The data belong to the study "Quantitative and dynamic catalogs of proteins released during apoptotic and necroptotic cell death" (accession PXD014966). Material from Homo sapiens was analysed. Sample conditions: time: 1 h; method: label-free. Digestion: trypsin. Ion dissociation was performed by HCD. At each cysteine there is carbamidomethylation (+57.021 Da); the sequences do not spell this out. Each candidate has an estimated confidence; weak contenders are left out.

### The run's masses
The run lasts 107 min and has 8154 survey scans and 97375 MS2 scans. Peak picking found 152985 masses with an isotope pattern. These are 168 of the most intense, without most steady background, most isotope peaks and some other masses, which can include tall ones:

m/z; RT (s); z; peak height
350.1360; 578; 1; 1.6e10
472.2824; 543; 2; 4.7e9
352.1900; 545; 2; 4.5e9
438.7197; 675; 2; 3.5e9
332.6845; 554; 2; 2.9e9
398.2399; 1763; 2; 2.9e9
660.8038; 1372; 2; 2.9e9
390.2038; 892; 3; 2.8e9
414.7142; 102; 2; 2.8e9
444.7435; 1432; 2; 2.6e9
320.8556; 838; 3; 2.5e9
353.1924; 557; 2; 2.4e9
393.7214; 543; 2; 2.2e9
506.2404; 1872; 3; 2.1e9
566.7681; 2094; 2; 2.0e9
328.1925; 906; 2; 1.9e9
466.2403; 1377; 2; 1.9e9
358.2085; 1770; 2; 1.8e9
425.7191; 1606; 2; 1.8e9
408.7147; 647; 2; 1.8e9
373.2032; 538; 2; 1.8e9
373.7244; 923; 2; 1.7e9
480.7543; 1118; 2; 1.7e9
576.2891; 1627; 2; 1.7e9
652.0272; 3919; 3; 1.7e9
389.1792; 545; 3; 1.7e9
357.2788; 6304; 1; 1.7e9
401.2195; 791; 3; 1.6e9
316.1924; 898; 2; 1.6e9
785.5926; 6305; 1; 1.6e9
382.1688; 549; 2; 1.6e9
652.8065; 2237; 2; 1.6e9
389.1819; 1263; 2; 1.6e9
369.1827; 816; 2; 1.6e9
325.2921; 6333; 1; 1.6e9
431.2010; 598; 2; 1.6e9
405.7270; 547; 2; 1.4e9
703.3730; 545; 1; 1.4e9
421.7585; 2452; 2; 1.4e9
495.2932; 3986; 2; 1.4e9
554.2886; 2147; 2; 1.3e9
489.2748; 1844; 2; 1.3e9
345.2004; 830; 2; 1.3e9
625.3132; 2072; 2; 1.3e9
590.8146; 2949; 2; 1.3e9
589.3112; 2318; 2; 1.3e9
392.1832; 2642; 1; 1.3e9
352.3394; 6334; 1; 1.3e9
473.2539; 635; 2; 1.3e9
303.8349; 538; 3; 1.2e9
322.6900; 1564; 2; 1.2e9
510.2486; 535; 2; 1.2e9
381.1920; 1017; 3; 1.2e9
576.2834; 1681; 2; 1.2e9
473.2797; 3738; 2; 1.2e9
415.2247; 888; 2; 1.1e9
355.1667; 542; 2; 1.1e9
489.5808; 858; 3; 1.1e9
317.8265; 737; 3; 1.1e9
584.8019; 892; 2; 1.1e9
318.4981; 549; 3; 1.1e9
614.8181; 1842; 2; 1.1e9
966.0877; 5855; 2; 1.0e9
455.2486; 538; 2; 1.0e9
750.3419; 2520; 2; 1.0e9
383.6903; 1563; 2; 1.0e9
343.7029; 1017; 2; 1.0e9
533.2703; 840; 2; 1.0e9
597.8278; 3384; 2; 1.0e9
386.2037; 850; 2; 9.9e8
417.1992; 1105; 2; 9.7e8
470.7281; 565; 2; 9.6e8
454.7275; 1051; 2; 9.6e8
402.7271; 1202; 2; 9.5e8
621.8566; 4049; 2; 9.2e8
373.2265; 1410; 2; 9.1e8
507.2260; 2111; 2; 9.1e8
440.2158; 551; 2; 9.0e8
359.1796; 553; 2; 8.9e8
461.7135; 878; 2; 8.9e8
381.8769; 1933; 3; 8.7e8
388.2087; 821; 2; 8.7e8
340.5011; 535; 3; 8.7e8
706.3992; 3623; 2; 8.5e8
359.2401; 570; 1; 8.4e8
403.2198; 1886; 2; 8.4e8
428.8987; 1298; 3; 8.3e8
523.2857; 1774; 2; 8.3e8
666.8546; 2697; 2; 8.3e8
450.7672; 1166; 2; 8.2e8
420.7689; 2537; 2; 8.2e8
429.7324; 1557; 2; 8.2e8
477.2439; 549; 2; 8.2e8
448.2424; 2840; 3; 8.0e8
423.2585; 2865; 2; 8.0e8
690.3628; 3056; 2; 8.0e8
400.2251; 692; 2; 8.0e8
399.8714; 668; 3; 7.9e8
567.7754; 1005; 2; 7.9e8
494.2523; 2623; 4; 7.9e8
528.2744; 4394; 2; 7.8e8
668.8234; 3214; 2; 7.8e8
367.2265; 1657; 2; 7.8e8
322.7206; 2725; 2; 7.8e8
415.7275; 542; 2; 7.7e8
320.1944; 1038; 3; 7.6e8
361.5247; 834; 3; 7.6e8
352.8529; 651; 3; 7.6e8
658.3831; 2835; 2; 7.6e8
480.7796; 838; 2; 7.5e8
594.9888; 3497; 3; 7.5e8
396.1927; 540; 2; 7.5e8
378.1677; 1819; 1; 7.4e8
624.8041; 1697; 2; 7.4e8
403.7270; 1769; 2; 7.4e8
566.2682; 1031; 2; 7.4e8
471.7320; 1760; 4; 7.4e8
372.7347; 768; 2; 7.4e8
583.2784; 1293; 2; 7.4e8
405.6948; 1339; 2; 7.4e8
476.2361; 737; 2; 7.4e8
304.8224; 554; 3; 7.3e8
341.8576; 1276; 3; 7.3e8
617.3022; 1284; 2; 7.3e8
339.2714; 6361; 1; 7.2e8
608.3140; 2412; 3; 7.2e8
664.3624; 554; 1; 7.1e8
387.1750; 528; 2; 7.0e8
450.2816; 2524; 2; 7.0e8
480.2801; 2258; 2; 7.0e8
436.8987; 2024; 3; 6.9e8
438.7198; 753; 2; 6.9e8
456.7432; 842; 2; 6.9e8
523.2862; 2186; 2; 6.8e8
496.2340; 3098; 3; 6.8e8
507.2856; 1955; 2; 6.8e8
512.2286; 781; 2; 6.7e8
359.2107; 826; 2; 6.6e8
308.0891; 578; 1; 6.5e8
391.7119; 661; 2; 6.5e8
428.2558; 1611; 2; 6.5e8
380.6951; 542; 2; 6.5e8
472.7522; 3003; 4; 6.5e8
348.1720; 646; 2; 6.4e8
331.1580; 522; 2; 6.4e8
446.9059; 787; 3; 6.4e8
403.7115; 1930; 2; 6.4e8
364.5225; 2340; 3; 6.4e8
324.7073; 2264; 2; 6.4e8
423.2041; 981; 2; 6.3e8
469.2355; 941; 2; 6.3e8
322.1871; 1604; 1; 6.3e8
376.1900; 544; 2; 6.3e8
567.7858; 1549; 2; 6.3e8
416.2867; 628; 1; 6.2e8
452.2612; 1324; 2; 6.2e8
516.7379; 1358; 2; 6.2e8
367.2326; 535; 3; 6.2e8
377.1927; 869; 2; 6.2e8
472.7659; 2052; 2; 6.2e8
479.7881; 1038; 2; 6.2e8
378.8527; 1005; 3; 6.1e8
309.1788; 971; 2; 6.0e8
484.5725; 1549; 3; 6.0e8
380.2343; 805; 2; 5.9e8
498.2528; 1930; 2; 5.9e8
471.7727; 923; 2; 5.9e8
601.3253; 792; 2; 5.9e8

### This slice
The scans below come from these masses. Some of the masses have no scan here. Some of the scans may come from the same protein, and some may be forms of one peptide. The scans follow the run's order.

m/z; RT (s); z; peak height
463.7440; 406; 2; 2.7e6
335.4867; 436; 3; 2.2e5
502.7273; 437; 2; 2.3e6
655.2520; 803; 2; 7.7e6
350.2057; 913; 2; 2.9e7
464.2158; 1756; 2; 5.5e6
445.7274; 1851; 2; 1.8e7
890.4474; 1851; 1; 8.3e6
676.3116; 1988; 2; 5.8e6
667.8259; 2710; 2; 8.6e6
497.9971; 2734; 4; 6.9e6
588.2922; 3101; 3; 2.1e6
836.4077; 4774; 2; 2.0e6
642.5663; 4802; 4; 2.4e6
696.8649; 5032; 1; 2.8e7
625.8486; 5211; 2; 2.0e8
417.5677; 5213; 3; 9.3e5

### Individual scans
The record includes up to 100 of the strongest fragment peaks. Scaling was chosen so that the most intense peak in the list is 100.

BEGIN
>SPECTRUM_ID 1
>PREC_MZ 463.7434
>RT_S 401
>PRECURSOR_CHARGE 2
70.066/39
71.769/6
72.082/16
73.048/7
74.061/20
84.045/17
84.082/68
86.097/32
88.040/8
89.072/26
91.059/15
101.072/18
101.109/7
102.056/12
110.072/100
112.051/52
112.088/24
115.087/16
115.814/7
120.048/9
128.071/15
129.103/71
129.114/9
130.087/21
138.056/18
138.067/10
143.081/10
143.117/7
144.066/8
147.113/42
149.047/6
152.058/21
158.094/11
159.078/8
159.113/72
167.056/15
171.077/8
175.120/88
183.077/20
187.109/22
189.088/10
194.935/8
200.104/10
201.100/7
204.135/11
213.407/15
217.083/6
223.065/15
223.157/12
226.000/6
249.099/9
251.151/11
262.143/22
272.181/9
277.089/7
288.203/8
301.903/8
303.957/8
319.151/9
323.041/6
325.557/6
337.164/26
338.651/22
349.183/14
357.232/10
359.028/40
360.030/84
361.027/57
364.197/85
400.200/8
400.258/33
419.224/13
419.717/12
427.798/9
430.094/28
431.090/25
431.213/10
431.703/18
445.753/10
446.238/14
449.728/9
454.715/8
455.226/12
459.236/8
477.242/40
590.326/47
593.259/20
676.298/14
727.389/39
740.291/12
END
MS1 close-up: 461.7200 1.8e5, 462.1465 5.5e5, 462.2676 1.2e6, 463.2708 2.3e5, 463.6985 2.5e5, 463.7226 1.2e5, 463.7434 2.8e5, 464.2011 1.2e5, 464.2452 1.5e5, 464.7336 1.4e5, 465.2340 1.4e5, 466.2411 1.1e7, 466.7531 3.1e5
Ions assigned: 175.120 [y1 +R]; 349.183 [y3 +SS]; 477.242 [y4 +Q]; 590.326 [y5 +L]; 727.389 [y6 +H]; 364.197 [y6++]; 200.104 [b2 +AQ]; 337.164 [b3 +H]; 158.094 [y1-NH3]; 459.236 [y4-H2O]; 419.224 [y7-H2O++]; 419.717 [y7-NH3++]; 183.077 [b2-NH3]; 319.151 [b3-H2O]; 455.226 [precursor-NH3++]; 84.045 [imm(Q-NH3)]; 86.097 [imm(L/I)]; 101.072 [imm(Q)]; 110.072 [imm(H)]; 112.088 [imm(R-NH3)]; 129.114 [imm(R)]
Call: AQHLQSSR
Confidence in the match: 98%
From: Transforming growth factor beta-1 proprotein (TGFB1, P01137)

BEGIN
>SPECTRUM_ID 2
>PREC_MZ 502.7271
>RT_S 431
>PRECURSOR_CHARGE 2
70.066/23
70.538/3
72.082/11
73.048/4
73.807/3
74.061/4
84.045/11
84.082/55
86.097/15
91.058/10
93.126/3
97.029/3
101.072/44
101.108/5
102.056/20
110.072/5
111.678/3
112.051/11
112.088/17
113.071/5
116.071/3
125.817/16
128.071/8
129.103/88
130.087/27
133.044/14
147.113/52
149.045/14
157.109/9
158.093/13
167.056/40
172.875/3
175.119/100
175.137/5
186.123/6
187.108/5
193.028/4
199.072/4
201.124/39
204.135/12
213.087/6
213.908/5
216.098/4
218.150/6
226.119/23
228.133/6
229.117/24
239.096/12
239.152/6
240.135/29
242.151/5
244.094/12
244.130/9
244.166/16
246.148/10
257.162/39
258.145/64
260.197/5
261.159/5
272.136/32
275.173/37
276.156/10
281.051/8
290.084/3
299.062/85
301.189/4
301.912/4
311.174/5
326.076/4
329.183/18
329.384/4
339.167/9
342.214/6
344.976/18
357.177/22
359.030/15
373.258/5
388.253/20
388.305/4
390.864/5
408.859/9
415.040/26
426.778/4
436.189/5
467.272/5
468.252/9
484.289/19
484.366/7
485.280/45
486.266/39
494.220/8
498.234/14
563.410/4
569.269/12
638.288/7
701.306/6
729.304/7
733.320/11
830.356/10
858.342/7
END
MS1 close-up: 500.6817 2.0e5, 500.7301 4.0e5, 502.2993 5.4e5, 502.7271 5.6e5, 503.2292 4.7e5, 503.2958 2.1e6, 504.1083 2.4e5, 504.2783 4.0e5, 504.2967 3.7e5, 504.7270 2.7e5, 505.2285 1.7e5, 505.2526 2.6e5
Ions assigned: 147.113 [y1 +K]; 276.156 [y2 +E]; 436.189 [y3 +C]; 733.320 [y6 +PEA]; 272.136 [b2 +RD]; 498.234 [b4 +PE]; 569.269 [b5 +A]; 729.304 [b6 +C]; 858.342 [b7 +E]; 129.103 [y1-H2O]; 130.087 [y1-NH3]; 258.145 [y2-H2O]; 701.306 [a6]; 494.220 [precursor-NH3++]; 70.066 [imm(P)]; 84.045 [imm(E-H2O)]; 84.082 [imm(K-NH3)]; 101.108 [imm(K)]; 102.056 [imm(E)]; 112.088 [imm(R-NH3)]; 133.044 [imm(C(cam))]
Call: RDPEACEK
Confidence in the match: 99%
From: Transducin beta-like protein 3 (TBL3, Q12788)

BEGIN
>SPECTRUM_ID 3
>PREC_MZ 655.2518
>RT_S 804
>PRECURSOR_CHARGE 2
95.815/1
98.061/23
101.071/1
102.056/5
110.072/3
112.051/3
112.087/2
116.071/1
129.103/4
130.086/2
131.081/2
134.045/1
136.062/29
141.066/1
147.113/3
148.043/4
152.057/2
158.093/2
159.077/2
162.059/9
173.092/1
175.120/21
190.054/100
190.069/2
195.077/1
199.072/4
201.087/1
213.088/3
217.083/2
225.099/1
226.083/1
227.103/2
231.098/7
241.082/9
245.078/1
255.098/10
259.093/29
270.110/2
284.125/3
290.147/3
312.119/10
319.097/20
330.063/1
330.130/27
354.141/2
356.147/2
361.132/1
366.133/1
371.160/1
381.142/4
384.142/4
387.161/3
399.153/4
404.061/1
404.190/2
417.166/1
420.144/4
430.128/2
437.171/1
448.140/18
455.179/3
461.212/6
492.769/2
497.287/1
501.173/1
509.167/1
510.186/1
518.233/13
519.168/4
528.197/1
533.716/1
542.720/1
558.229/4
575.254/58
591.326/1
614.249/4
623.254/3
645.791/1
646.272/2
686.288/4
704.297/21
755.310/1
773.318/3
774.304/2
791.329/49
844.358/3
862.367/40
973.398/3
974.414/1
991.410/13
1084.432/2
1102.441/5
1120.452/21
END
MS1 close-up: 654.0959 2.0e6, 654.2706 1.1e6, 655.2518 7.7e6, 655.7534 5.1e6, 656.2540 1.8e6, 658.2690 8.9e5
Ions assigned: 175.120 [y1 +R]; 290.147 [y2 +D]; 404.190 [y3 +N]; 461.212 [y4 +G]; 518.233 [y5 +G]; 575.254 [y6 +G]; 704.297 [y7 +E]; 791.329 [y8 +S]; 862.367 [y9 +A]; 991.410 [y10 +E]; 1120.452 [y11 +E]; 190.054 [b1 +[+42.0106]-M[+15.9949]]; 319.097 [b2 +E]; 448.140 [b3 +E]; 158.093 [y1-NH3]; 387.161 [y3-NH3]; 558.229 [y6-NH3]; 686.288 [y7-H2O]; 773.318 [y8-H2O]; 774.304 [y8-NH3]; 844.358 [y9-H2O]; 973.398 [y10-H2O]; 1102.441 [y11-H2O]; 255.098 [b2-CH4SO]; 384.142 [b3-CH4SO]; 430.128 [b3-H2O]; 455.179 [b4-CH4SO]; 162.059 [a1]; 420.144 [a3]; 623.254 [precursor-CH4SO++]; 131.081 [internal AS-CO]; 141.066 [internal AS-H2O]; 159.077 [internal AS]; 173.092 [internal EA-CO]; 199.072 [internal SE-H2O]; 201.087 [internal EA]; 217.083 [internal SE]; 231.098 [internal EE-CO]; 241.082 [internal EE-H2O]; 259.093 [internal EE]; 312.119 [internal EEA-H2O]; 330.130 [internal EEA]; 417.166 [internal EEAS]; 102.056 [imm(E)]; 112.087 [imm(R-NH3)]
Call: [+42.0106]-M[+15.9949]EEASEGGGNDR
Confidence in the match: 99%
From: Vesicle-associated membrane protein 8 (VAMP8, Q9BV40)

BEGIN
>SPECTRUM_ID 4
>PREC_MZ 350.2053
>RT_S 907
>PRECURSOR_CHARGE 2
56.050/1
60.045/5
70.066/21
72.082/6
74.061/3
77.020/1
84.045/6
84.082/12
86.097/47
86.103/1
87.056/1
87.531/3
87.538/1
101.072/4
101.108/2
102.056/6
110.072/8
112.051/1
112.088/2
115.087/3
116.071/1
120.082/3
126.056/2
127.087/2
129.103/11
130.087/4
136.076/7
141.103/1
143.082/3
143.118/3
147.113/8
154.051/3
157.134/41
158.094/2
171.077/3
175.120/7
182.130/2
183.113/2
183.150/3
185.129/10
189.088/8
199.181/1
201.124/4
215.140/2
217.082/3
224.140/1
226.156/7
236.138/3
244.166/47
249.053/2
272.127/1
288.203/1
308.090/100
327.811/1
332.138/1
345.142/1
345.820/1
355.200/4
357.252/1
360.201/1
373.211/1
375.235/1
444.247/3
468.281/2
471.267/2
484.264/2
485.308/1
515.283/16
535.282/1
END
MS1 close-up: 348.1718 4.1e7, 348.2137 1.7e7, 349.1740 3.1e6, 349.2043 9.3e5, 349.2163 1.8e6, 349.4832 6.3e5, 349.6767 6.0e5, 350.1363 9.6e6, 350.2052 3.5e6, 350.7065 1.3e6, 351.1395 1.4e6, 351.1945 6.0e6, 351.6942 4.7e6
Ions assigned: 147.113 [y1 +K]; 244.166 [y2 +P]; 373.211 [y3 +E]; 444.247 [y4 +A]; 515.283 [y5 +A]; 185.129 [b2 +AL]; 129.103 [y1-H2O]; 130.087 [y1-NH3]; 226.156 [y2-H2O]; 355.200 [y3-H2O]; 157.134 [a2]; 115.087 [internal AA-CO]; 143.082 [internal AA]; 272.127 [internal AAE]; 70.066 [imm(P)]; 84.045 [imm(E-H2O)]; 84.082 [imm(K-NH3)]; 86.097 [imm(L/I)]; 101.108 [imm(K)]; 102.056 [imm(E)]
Call: ALAAEPK
Confidence in the match: 98%
From: Elongation factor 1-gamma (EEF1G, P26641)

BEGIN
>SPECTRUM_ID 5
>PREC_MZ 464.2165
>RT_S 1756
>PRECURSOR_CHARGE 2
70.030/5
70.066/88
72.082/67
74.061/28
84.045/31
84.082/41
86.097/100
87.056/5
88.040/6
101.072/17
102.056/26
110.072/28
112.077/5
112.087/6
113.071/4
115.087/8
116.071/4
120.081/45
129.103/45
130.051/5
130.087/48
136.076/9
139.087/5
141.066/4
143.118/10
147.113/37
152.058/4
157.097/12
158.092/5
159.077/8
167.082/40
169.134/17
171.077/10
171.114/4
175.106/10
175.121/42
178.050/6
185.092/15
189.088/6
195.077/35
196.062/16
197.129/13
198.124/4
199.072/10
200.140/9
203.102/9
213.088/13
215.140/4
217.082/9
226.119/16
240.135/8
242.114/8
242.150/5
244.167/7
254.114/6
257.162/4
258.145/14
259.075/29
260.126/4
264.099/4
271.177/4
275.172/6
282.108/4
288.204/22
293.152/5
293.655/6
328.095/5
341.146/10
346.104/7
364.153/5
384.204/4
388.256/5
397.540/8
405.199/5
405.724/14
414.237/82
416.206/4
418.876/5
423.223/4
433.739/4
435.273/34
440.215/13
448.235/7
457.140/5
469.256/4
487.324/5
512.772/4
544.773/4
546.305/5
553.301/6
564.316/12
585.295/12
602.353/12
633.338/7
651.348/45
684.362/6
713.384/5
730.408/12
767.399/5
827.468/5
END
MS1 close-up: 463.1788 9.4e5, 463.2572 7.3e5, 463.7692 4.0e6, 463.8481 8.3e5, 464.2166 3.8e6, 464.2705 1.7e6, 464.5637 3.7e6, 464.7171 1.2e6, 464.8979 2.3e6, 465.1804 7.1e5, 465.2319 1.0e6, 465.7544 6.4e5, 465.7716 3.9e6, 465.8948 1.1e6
Ions assigned: 175.121 [y1 +R]; 288.204 [y2 +I]; 435.273 [y3 +F]; 564.316 [y4 +E]; 651.348 [y5 +S]; 158.092 [y1-NH3]; 271.177 [y2-NH3]; 546.305 [y4-H2O]; 633.338 [y5-H2O]; 213.088 [b2-CH4SO]; 259.075 [b2-H2O]; 346.104 [b3-H2O]; 102.056 [a1]; 364.153 [internal SEF]; 84.045 [imm(E-H2O)]; 86.097 [imm(L/I)]; 112.087 [imm(R-NH3)]; 120.081 [imm(F)]
Call: EM[+15.9949]SEFIR
Confidence in the match: 99%
From: Growth arrest-specific protein 7 (GAS7, O60861) (or a close relative)

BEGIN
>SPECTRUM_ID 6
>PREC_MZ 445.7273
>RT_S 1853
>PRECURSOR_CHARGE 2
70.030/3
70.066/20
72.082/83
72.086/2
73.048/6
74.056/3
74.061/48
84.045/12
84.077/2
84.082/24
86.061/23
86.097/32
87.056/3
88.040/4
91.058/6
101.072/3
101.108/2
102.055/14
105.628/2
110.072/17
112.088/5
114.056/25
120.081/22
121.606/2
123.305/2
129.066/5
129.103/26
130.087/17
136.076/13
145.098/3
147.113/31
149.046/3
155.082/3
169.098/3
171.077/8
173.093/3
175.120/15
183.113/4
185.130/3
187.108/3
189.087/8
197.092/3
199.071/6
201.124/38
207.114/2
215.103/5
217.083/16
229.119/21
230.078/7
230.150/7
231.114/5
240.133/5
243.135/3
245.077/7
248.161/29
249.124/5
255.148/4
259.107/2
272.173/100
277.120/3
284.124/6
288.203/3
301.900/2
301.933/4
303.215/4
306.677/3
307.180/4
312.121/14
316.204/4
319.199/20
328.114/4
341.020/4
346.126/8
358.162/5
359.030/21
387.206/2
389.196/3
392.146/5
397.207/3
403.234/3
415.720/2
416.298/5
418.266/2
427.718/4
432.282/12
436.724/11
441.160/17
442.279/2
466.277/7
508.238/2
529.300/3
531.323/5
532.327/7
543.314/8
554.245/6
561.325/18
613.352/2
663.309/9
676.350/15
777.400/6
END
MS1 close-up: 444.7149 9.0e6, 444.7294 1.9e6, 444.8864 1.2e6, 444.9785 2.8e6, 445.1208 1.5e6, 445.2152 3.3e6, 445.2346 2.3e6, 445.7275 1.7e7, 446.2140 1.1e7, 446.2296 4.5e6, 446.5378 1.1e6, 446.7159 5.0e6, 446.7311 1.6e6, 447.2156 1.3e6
Ions assigned: 147.113 [y1 +K]; 248.161 [y2 +T]; 319.199 [y3 +A]; 432.282 [y4 +L]; 561.325 [y5 +E]; 676.350 [y6 +D]; 777.400 [y7 +T]; 114.056 [b1 +[+42.0106]-A]; 215.103 [b2 +T]; 129.103 [y1-H2O]; 130.087 [y1-NH3]; 230.150 [y2-H2O]; 543.314 [y5-H2O]; 197.092 [b2-H2O]; 312.121 [b3-H2O]; 441.160 [b4-H2O]; 554.245 [b5-H2O]; 86.061 [a1]; 187.108 [a2]; 436.724 [precursor-H2O++]; 328.114 [internal TDE-H2O]; 346.126 [internal TDE]; 358.162 [internal DEL]; 74.061 [imm(T)]; 84.045 [imm(E-H2O)]; 84.082 [imm(K-NH3)]; 86.097 [imm(L/I)]; 88.040 [imm(D)]; 101.108 [imm(K)]; 102.055 [imm(E)]
Call: [+42.0106]-ATDELATK
Confidence in the match: 99%
From: EF-hand domain-containing protein D2 (EFHD2, Q96C19)

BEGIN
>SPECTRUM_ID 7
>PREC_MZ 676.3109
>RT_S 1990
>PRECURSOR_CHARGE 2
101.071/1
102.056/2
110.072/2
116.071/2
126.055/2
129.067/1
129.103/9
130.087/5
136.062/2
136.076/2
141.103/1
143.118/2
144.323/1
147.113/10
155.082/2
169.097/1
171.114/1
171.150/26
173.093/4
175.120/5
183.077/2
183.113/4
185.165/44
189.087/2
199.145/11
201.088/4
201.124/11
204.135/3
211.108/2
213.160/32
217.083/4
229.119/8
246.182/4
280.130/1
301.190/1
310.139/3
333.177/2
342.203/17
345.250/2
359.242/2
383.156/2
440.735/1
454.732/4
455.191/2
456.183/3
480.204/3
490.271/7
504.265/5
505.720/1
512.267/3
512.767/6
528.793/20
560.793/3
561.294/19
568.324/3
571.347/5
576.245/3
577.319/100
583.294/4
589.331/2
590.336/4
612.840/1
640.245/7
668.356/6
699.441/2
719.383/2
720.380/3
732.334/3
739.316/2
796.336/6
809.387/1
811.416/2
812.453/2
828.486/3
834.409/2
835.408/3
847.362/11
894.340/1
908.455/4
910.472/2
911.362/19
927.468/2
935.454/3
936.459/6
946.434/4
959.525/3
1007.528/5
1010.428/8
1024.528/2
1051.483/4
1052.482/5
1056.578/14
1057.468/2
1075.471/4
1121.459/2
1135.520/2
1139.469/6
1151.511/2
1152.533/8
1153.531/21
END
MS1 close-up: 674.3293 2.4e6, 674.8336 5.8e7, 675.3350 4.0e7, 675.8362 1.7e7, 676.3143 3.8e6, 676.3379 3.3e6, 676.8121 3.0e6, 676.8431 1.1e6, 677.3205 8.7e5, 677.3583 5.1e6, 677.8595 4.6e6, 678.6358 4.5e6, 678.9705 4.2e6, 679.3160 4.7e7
Ions assigned: 147.113 [y1 +K]; 204.135 [y2 +G]; 333.177 [y3 +E]; 640.245 [y5 +CM[+15.9949]]; 739.316 [y6 +V]; 796.336 [y7 +G]; 911.362 [y8 +N[+0.9840]]; 456.183 [y8++]; 1010.428 [y9 +V]; 505.720 [y9++]; 1139.469 [y10 +E]; 213.160 [b2 +IV]; 342.203 [b3 +E]; 129.103 [y1-H2O]; 130.087 [y1-NH3]; 576.245 [y5-CH4SO]; 732.334 [y7-CH4SO]; 847.362 [y8-CH4SO]; 894.340 [y8-NH3]; 946.434 [y9-CH4SO]; 1075.471 [y10-CH4SO]; 1121.459 [y10-H2O]; 185.165 [a2]; 102.056 [imm(E)]
Call: IVEVN[+0.9840]GVCM[+15.9949]EGK
Confidence in the match: 90%
From: Na(+)/H(+) exchange regulatory cofactor NHE-RF1 (NHERF1, O14745)

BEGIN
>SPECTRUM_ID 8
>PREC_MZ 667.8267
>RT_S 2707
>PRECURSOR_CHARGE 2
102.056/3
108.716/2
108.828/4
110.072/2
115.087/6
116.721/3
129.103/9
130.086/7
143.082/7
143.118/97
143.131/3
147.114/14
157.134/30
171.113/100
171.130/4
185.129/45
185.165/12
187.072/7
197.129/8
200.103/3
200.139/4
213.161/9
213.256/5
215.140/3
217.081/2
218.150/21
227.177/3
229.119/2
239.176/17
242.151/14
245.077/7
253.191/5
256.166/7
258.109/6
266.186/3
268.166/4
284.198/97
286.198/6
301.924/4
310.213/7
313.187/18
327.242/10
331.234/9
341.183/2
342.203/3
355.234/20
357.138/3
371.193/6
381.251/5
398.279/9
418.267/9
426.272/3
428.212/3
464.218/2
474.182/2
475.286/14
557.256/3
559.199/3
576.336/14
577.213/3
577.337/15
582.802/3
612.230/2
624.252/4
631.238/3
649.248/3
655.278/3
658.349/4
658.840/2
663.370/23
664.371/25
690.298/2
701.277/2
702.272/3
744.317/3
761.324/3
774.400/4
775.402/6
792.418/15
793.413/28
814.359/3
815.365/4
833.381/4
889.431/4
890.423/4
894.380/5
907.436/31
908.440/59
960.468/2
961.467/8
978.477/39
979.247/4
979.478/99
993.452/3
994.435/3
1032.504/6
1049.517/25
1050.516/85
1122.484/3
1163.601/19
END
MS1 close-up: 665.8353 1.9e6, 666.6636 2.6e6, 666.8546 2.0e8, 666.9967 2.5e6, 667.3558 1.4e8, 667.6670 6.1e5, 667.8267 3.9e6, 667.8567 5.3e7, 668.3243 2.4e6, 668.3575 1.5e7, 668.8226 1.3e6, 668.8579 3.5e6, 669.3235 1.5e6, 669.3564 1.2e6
Relative to scan 7, the neutral mass is about 16.97 Da lighter. Shared peaks include that scan's b2, b3 and y1. Shifted by that mass: that scan's y8 to 894.380, y9 to 993.452, y10 to 1122.484.
Ions assigned: 147.114 [y1 +K]; 464.218 [y4 +MEG]; 624.252 [y5 +C]; 894.380 [y8 +NGV]; 993.452 [y9 +V]; 1122.484 [y10 +E]; 213.161 [b2 +IV]; 342.203 [b3 +E]; 129.103 [y1-H2O]; 130.086 [y1-NH3]; 185.165 [a2]; 102.056 [imm(E)]
Call: IVEVNGVCMEGK
Confidence in the match: 90%
From: Na(+)/H(+) exchange regulatory cofactor NHE-RF1 (NHERF1, O14745)
Looks chimeric with: GILAADESTGSIAK, 2+, precursor 666.85. Ions: 171.113 [b2]; 218.150 [y2]; 284.198 [b3]; 331.234 [y3]; 355.234 [b4]; 418.267 [y4]; 426.272 [b5]; 475.286 [y5]; 576.336 [y6]; 663.370 [y7]; 907.436 [y9]; 978.477 [y10]; 1049.517 [y11]

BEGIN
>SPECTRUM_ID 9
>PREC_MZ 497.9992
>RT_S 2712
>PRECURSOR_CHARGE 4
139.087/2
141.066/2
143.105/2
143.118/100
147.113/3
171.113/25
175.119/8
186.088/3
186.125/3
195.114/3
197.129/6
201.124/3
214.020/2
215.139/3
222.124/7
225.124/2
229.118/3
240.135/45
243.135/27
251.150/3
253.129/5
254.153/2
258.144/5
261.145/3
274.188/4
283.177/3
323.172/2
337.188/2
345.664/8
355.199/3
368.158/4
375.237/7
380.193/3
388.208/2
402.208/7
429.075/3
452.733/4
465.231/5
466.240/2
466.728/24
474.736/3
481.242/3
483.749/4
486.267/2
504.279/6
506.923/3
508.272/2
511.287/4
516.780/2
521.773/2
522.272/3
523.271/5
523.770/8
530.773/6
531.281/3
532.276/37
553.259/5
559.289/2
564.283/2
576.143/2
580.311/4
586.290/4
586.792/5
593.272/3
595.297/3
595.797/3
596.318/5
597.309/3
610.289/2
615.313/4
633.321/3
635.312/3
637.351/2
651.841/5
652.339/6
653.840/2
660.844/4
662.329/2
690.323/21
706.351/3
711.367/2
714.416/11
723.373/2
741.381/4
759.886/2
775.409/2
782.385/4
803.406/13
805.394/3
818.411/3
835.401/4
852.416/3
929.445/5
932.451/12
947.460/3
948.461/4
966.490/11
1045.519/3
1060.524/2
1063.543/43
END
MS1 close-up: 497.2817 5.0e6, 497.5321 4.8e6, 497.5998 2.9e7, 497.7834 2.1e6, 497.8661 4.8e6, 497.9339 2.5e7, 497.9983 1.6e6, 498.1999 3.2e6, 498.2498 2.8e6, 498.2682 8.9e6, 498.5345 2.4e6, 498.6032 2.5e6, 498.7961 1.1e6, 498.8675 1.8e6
Ions assigned: -
Call: unassigned

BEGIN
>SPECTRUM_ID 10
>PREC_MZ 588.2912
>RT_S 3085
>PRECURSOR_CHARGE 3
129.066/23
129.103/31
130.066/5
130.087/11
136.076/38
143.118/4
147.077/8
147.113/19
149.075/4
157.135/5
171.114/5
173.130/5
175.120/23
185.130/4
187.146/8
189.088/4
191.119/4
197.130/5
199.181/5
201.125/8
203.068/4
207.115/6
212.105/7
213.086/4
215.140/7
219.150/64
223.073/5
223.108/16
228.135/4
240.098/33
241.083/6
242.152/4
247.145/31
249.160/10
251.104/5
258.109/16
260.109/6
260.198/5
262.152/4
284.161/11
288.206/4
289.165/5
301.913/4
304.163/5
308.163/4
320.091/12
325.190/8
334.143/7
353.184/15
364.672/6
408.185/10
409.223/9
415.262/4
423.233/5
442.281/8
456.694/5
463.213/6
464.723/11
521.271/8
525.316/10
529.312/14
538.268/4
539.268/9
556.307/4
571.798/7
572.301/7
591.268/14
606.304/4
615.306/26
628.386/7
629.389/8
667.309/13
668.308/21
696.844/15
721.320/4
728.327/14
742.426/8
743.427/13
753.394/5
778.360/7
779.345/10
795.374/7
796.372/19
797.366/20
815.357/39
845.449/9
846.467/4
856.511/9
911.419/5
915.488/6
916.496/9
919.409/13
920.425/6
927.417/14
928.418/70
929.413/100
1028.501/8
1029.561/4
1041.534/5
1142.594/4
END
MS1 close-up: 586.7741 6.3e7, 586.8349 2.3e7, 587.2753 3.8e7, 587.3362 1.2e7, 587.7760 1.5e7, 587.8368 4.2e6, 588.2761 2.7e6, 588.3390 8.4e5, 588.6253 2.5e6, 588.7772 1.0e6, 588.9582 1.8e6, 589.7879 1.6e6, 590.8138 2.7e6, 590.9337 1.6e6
Ions assigned: 175.120 [y1 +R]; 463.213 [y3 +CQ]; 591.268 [y4 +Q]; 728.327 [y5 +H]; 364.672 [y5++]; 815.357 [y6 +S]; 408.185 [y6++]; 464.723 [y7++ +L]; 1041.534 [y8 +I]; 521.271 [y8++]; 1142.594 [y9 +T]; 571.798 [y9++]; 615.306 [y10++ +S]; 696.844 [y11++ +Y]; 753.394 [y12++ +L]; 258.109 [b2 +EQ]; 797.366 [y6-H2O]; 911.419 [y7-NH3]; 606.304 [y10-H2O++]; 240.098 [b2-H2O]; 241.083 [b2-NH3]; 353.184 [b3-H2O]; 136.076 [imm(Y)]; 572.301 [y9++ iso1]
Call: EQLYSTILSHQCQR
Confidence in the match: 99%
From: G-protein-signaling modulator 3 (GPSM3, Q9Y4H4)
Looks chimeric with: FVMQEEFSR, 2+, precursor 586.77. Ions: 247.145 [b2]; 262.152 [y2]; 409.223 [y3]; 538.268 [y4]; 667.309 [y5]; 795.374 [y6]

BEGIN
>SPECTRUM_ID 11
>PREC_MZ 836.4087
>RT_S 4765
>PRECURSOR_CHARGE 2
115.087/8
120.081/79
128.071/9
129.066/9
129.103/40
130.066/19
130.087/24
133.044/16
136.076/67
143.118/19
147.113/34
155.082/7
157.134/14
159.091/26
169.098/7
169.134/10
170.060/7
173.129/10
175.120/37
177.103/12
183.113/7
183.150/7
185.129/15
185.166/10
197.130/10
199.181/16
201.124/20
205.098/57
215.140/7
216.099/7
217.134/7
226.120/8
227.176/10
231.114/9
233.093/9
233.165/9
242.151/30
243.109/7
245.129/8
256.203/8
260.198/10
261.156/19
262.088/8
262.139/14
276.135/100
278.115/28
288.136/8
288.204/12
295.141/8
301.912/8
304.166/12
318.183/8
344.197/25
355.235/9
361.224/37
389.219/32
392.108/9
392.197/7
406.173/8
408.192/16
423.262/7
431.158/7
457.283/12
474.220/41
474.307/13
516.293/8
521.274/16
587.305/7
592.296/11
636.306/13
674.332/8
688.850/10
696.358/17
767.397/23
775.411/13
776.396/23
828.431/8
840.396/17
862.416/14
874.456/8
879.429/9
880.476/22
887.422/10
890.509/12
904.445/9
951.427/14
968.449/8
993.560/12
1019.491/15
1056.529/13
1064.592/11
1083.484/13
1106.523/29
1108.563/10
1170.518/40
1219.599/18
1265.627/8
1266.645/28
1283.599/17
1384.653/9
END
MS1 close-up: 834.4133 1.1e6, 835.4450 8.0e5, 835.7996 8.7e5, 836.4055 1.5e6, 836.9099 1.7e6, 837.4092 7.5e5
Ions assigned: 147.113 [y1 +K]; 261.156 [y2 +N]; 408.192 [y3 +M[+15.9949]]; 521.274 [y4 +L]; 636.306 [y5 +D]; 840.396 [y7 +GF]; 968.449 [y8 +Q]; 1083.484 [y9 +D]; 1170.518 [y10 +S]; 1283.599 [y11 +L]; 205.098 [b2 +FG]; 276.135 [b3 +A]; 389.219 [b4 +L]; 129.103 [y1-H2O]; 130.087 [y1-NH3]; 776.396 [y7-CH4SO]; 951.427 [y8-NH3]; 1219.599 [y11-CH4SO]; 1019.491 [b10-NH3]; 177.103 [a2]; 361.224 [a4]; 242.151 [internal GAL]; 355.235 [internal GALL]; 120.081 [imm(F)]
Call: FGALLSDQGFDLM[+15.9949]NK
Confidence in the match: 99%
From: Cyclin-dependent kinase 11A (CDK11A, Q9UQ88) (or a close relative)

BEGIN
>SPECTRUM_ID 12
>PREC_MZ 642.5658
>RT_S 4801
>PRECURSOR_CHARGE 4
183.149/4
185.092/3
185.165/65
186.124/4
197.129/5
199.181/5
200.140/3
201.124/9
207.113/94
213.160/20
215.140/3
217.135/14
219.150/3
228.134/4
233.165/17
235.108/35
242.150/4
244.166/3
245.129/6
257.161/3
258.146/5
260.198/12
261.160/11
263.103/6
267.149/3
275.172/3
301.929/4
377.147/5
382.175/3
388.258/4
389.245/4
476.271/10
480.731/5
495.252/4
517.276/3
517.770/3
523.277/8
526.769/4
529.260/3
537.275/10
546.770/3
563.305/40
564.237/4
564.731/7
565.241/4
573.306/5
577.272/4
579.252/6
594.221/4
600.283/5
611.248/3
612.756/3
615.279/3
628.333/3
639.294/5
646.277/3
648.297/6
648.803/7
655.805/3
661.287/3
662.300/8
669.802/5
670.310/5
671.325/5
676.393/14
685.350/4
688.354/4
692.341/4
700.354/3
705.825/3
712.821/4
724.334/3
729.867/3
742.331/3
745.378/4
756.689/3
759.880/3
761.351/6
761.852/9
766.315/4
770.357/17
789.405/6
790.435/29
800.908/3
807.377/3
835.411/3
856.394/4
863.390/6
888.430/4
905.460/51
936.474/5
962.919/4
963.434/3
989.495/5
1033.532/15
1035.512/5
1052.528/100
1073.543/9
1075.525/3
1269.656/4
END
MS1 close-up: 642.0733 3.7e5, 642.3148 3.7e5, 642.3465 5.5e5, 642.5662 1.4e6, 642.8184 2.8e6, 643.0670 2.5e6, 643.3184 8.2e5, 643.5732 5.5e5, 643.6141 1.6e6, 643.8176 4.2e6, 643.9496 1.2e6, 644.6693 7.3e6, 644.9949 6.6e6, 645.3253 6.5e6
Ions assigned: 275.172 [y2 +QK]; 388.258 [y3 +I]; 688.354 [y6 +NGE]; 789.405 [y7 +T]; 936.474 [y8 +F]; 1033.532 [y9 +P]; 517.276 [y9++]; 724.334 [y19+++]; 213.160 [b2 +VI]; 564.731 [b10++]; 669.802 [b12++ +PL]; 257.161 [y2-H2O]; 258.146 [y2-NH3]; 671.325 [y6-NH3]; 661.287 [b12-NH3++]; 807.377 [b15-H2O++]; 185.165 [a2]; 670.310 [b12++ iso1]
Call: VIPSQEHLNGPLPVPFTNGEIQK with an iron(III) ion in place of three protons (+52.911 Da); the site is not settled
Confidence in the match: 40%
From: Na(+)/H(+) exchange regulatory cofactor NHE-RF1 (NHERF1, O14745), if the peptide is right

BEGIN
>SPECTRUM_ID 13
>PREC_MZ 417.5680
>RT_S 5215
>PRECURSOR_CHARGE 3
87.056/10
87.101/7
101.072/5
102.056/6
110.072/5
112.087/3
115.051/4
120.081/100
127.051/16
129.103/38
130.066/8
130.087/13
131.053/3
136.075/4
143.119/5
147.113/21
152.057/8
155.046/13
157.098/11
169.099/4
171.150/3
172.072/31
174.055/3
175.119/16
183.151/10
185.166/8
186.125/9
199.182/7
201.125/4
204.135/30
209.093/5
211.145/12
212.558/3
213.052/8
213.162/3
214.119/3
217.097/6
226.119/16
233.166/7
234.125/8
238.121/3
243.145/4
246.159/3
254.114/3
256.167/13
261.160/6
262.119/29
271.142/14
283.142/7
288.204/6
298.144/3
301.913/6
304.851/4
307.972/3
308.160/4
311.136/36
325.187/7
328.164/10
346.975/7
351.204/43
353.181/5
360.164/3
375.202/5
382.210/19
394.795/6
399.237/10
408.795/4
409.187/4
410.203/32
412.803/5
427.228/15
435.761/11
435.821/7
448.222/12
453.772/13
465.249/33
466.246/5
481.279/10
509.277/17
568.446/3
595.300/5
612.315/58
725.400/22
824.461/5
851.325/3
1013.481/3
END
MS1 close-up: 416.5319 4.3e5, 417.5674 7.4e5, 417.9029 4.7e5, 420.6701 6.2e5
Ions assigned: 147.113 [y1 +K]; 204.135 [y2 +G]; 351.204 [y3 +F]; 465.249 [y4 +N]; 612.315 [y5 +F]; 725.400 [y6 +L]; 172.072 [b2 +GN]; 271.142 [b3 +V]; 328.164 [b4 +G]; 427.228 [b5 +V]; 129.103 [y1-H2O]; 130.087 [y1-NH3]; 186.125 [y2-H2O]; 448.222 [y4-NH3]; 298.144 [y5-NH3++]; 155.046 [b2-NH3]; 254.114 [b3-NH3]; 311.136 [b4-NH3]; 410.203 [b5-NH3]; 509.277 [b6-NH3]; 243.145 [a3]; 399.237 [a5]; 157.098 [internal VG]; 185.166 [internal VL-CO]; 213.162 [internal VL]; 214.119 [internal NV]; 233.166 [internal LF-CO]; 234.125 [internal FN-CO]; 256.167 [internal VGV]; 261.160 [internal LF]; 262.119 [internal FN]; 375.202 [internal LFN]; 409.187 [internal FNF]; 87.056 [imm(N)]; 120.081 [imm(F)]
Call: GNVGVVLFNFGK
Confidence in the match: 99%
From: Deoxyuridine 5'-triphosphate nucleotidohydrolase, mitochondrial (DUT, P33316)

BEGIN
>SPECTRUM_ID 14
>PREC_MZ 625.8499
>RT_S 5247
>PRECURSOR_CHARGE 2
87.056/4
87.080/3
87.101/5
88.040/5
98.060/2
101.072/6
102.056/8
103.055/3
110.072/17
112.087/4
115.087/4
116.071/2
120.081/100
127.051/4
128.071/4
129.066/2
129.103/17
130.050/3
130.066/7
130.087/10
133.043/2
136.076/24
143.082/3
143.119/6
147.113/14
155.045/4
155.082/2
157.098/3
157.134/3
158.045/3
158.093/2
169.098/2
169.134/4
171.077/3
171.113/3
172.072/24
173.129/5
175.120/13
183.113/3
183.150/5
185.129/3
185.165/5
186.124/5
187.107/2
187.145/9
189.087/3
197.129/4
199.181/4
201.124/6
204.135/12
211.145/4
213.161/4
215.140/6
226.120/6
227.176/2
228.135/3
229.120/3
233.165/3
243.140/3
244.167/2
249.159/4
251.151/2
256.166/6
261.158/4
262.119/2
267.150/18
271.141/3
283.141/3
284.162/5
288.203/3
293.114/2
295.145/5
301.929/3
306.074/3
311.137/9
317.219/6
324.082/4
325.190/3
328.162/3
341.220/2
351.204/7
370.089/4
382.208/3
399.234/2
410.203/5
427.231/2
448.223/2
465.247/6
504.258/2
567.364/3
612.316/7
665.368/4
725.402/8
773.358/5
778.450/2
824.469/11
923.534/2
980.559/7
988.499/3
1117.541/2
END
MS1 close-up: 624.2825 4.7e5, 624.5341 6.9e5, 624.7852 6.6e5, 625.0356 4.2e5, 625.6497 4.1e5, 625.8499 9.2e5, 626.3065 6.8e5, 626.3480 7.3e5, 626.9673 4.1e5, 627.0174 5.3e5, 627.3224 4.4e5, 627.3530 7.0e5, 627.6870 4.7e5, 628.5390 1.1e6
Same neutral mass as scan 13, at another charge. Recurring here: scan 13's b4, b5, y1, y2, y3, y4, y5 and y6.
Ions assigned: 147.113 [y1 +K]; 204.135 [y2 +G]; 351.204 [y3 +F]; 465.247 [y4 +N]; 612.316 [y5 +F]; 725.402 [y6 +L]; 824.469 [y7 +V]; 923.534 [y8 +V]; 980.559 [y9 +G]; 172.072 [b2 +GN]; 271.141 [b3 +V]; 328.162 [b4 +G]; 427.231 [b5 +V]; 129.103 [y1-H2O]; 130.087 [y1-NH3]; 186.124 [y2-H2O]; 187.107 [y2-NH3]; 448.223 [y4-NH3]; 155.045 [b2-NH3]; 311.137 [b4-NH3]; 410.203 [b5-NH3]; 399.234 [a5]; 256.166 [internal VGV]; 87.056 [imm(N)]; 120.081 [imm(F)]
Call: GNVGVVLFNFGK
Confidence in the match: 99%
From: Deoxyuridine 5'-triphosphate nucleotidohydrolase, mitochondrial (DUT, P33316)

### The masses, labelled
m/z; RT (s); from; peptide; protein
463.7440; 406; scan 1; AQHLQSSR; TGFB1
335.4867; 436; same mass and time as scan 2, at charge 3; RDPEACEK; TBL3
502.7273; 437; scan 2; RDPEACEK; TBL3
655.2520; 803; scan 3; [+42.0106]-M[+15.9949]EEASEGGGNDR; VAMP8
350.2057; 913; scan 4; ALAAEPK; EEF1G
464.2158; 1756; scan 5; EM[+15.9949]SEFIR; GAS7 (or a close relative)
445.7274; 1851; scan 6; [+42.0106]-ATDELATK; EFHD2
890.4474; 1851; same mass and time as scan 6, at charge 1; [+42.0106]-ATDELATK; EFHD2
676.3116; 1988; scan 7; IVEVN[+0.9840]GVCM[+15.9949]EGK; NHERF1
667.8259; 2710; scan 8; IVEVNGVCMEGK; NHERF1
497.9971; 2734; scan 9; no label; -
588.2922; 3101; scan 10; EQLYSTILSHQCQR; GPSM3
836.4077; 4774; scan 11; FGALLSDQGFDLM[+15.9949]NK; CDK11A (or a close relative)
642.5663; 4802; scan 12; VIPSQEHLNGPLPVPFTNGEIQK plus an iron(III) ion in place of three protons (+52.911 Da), site not determined (only a guess); NHERF1, if the peptide is right
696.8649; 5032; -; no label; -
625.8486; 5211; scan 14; GNVGVVLFNFGK; DUT
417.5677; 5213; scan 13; GNVGVVLFNFGK; DUT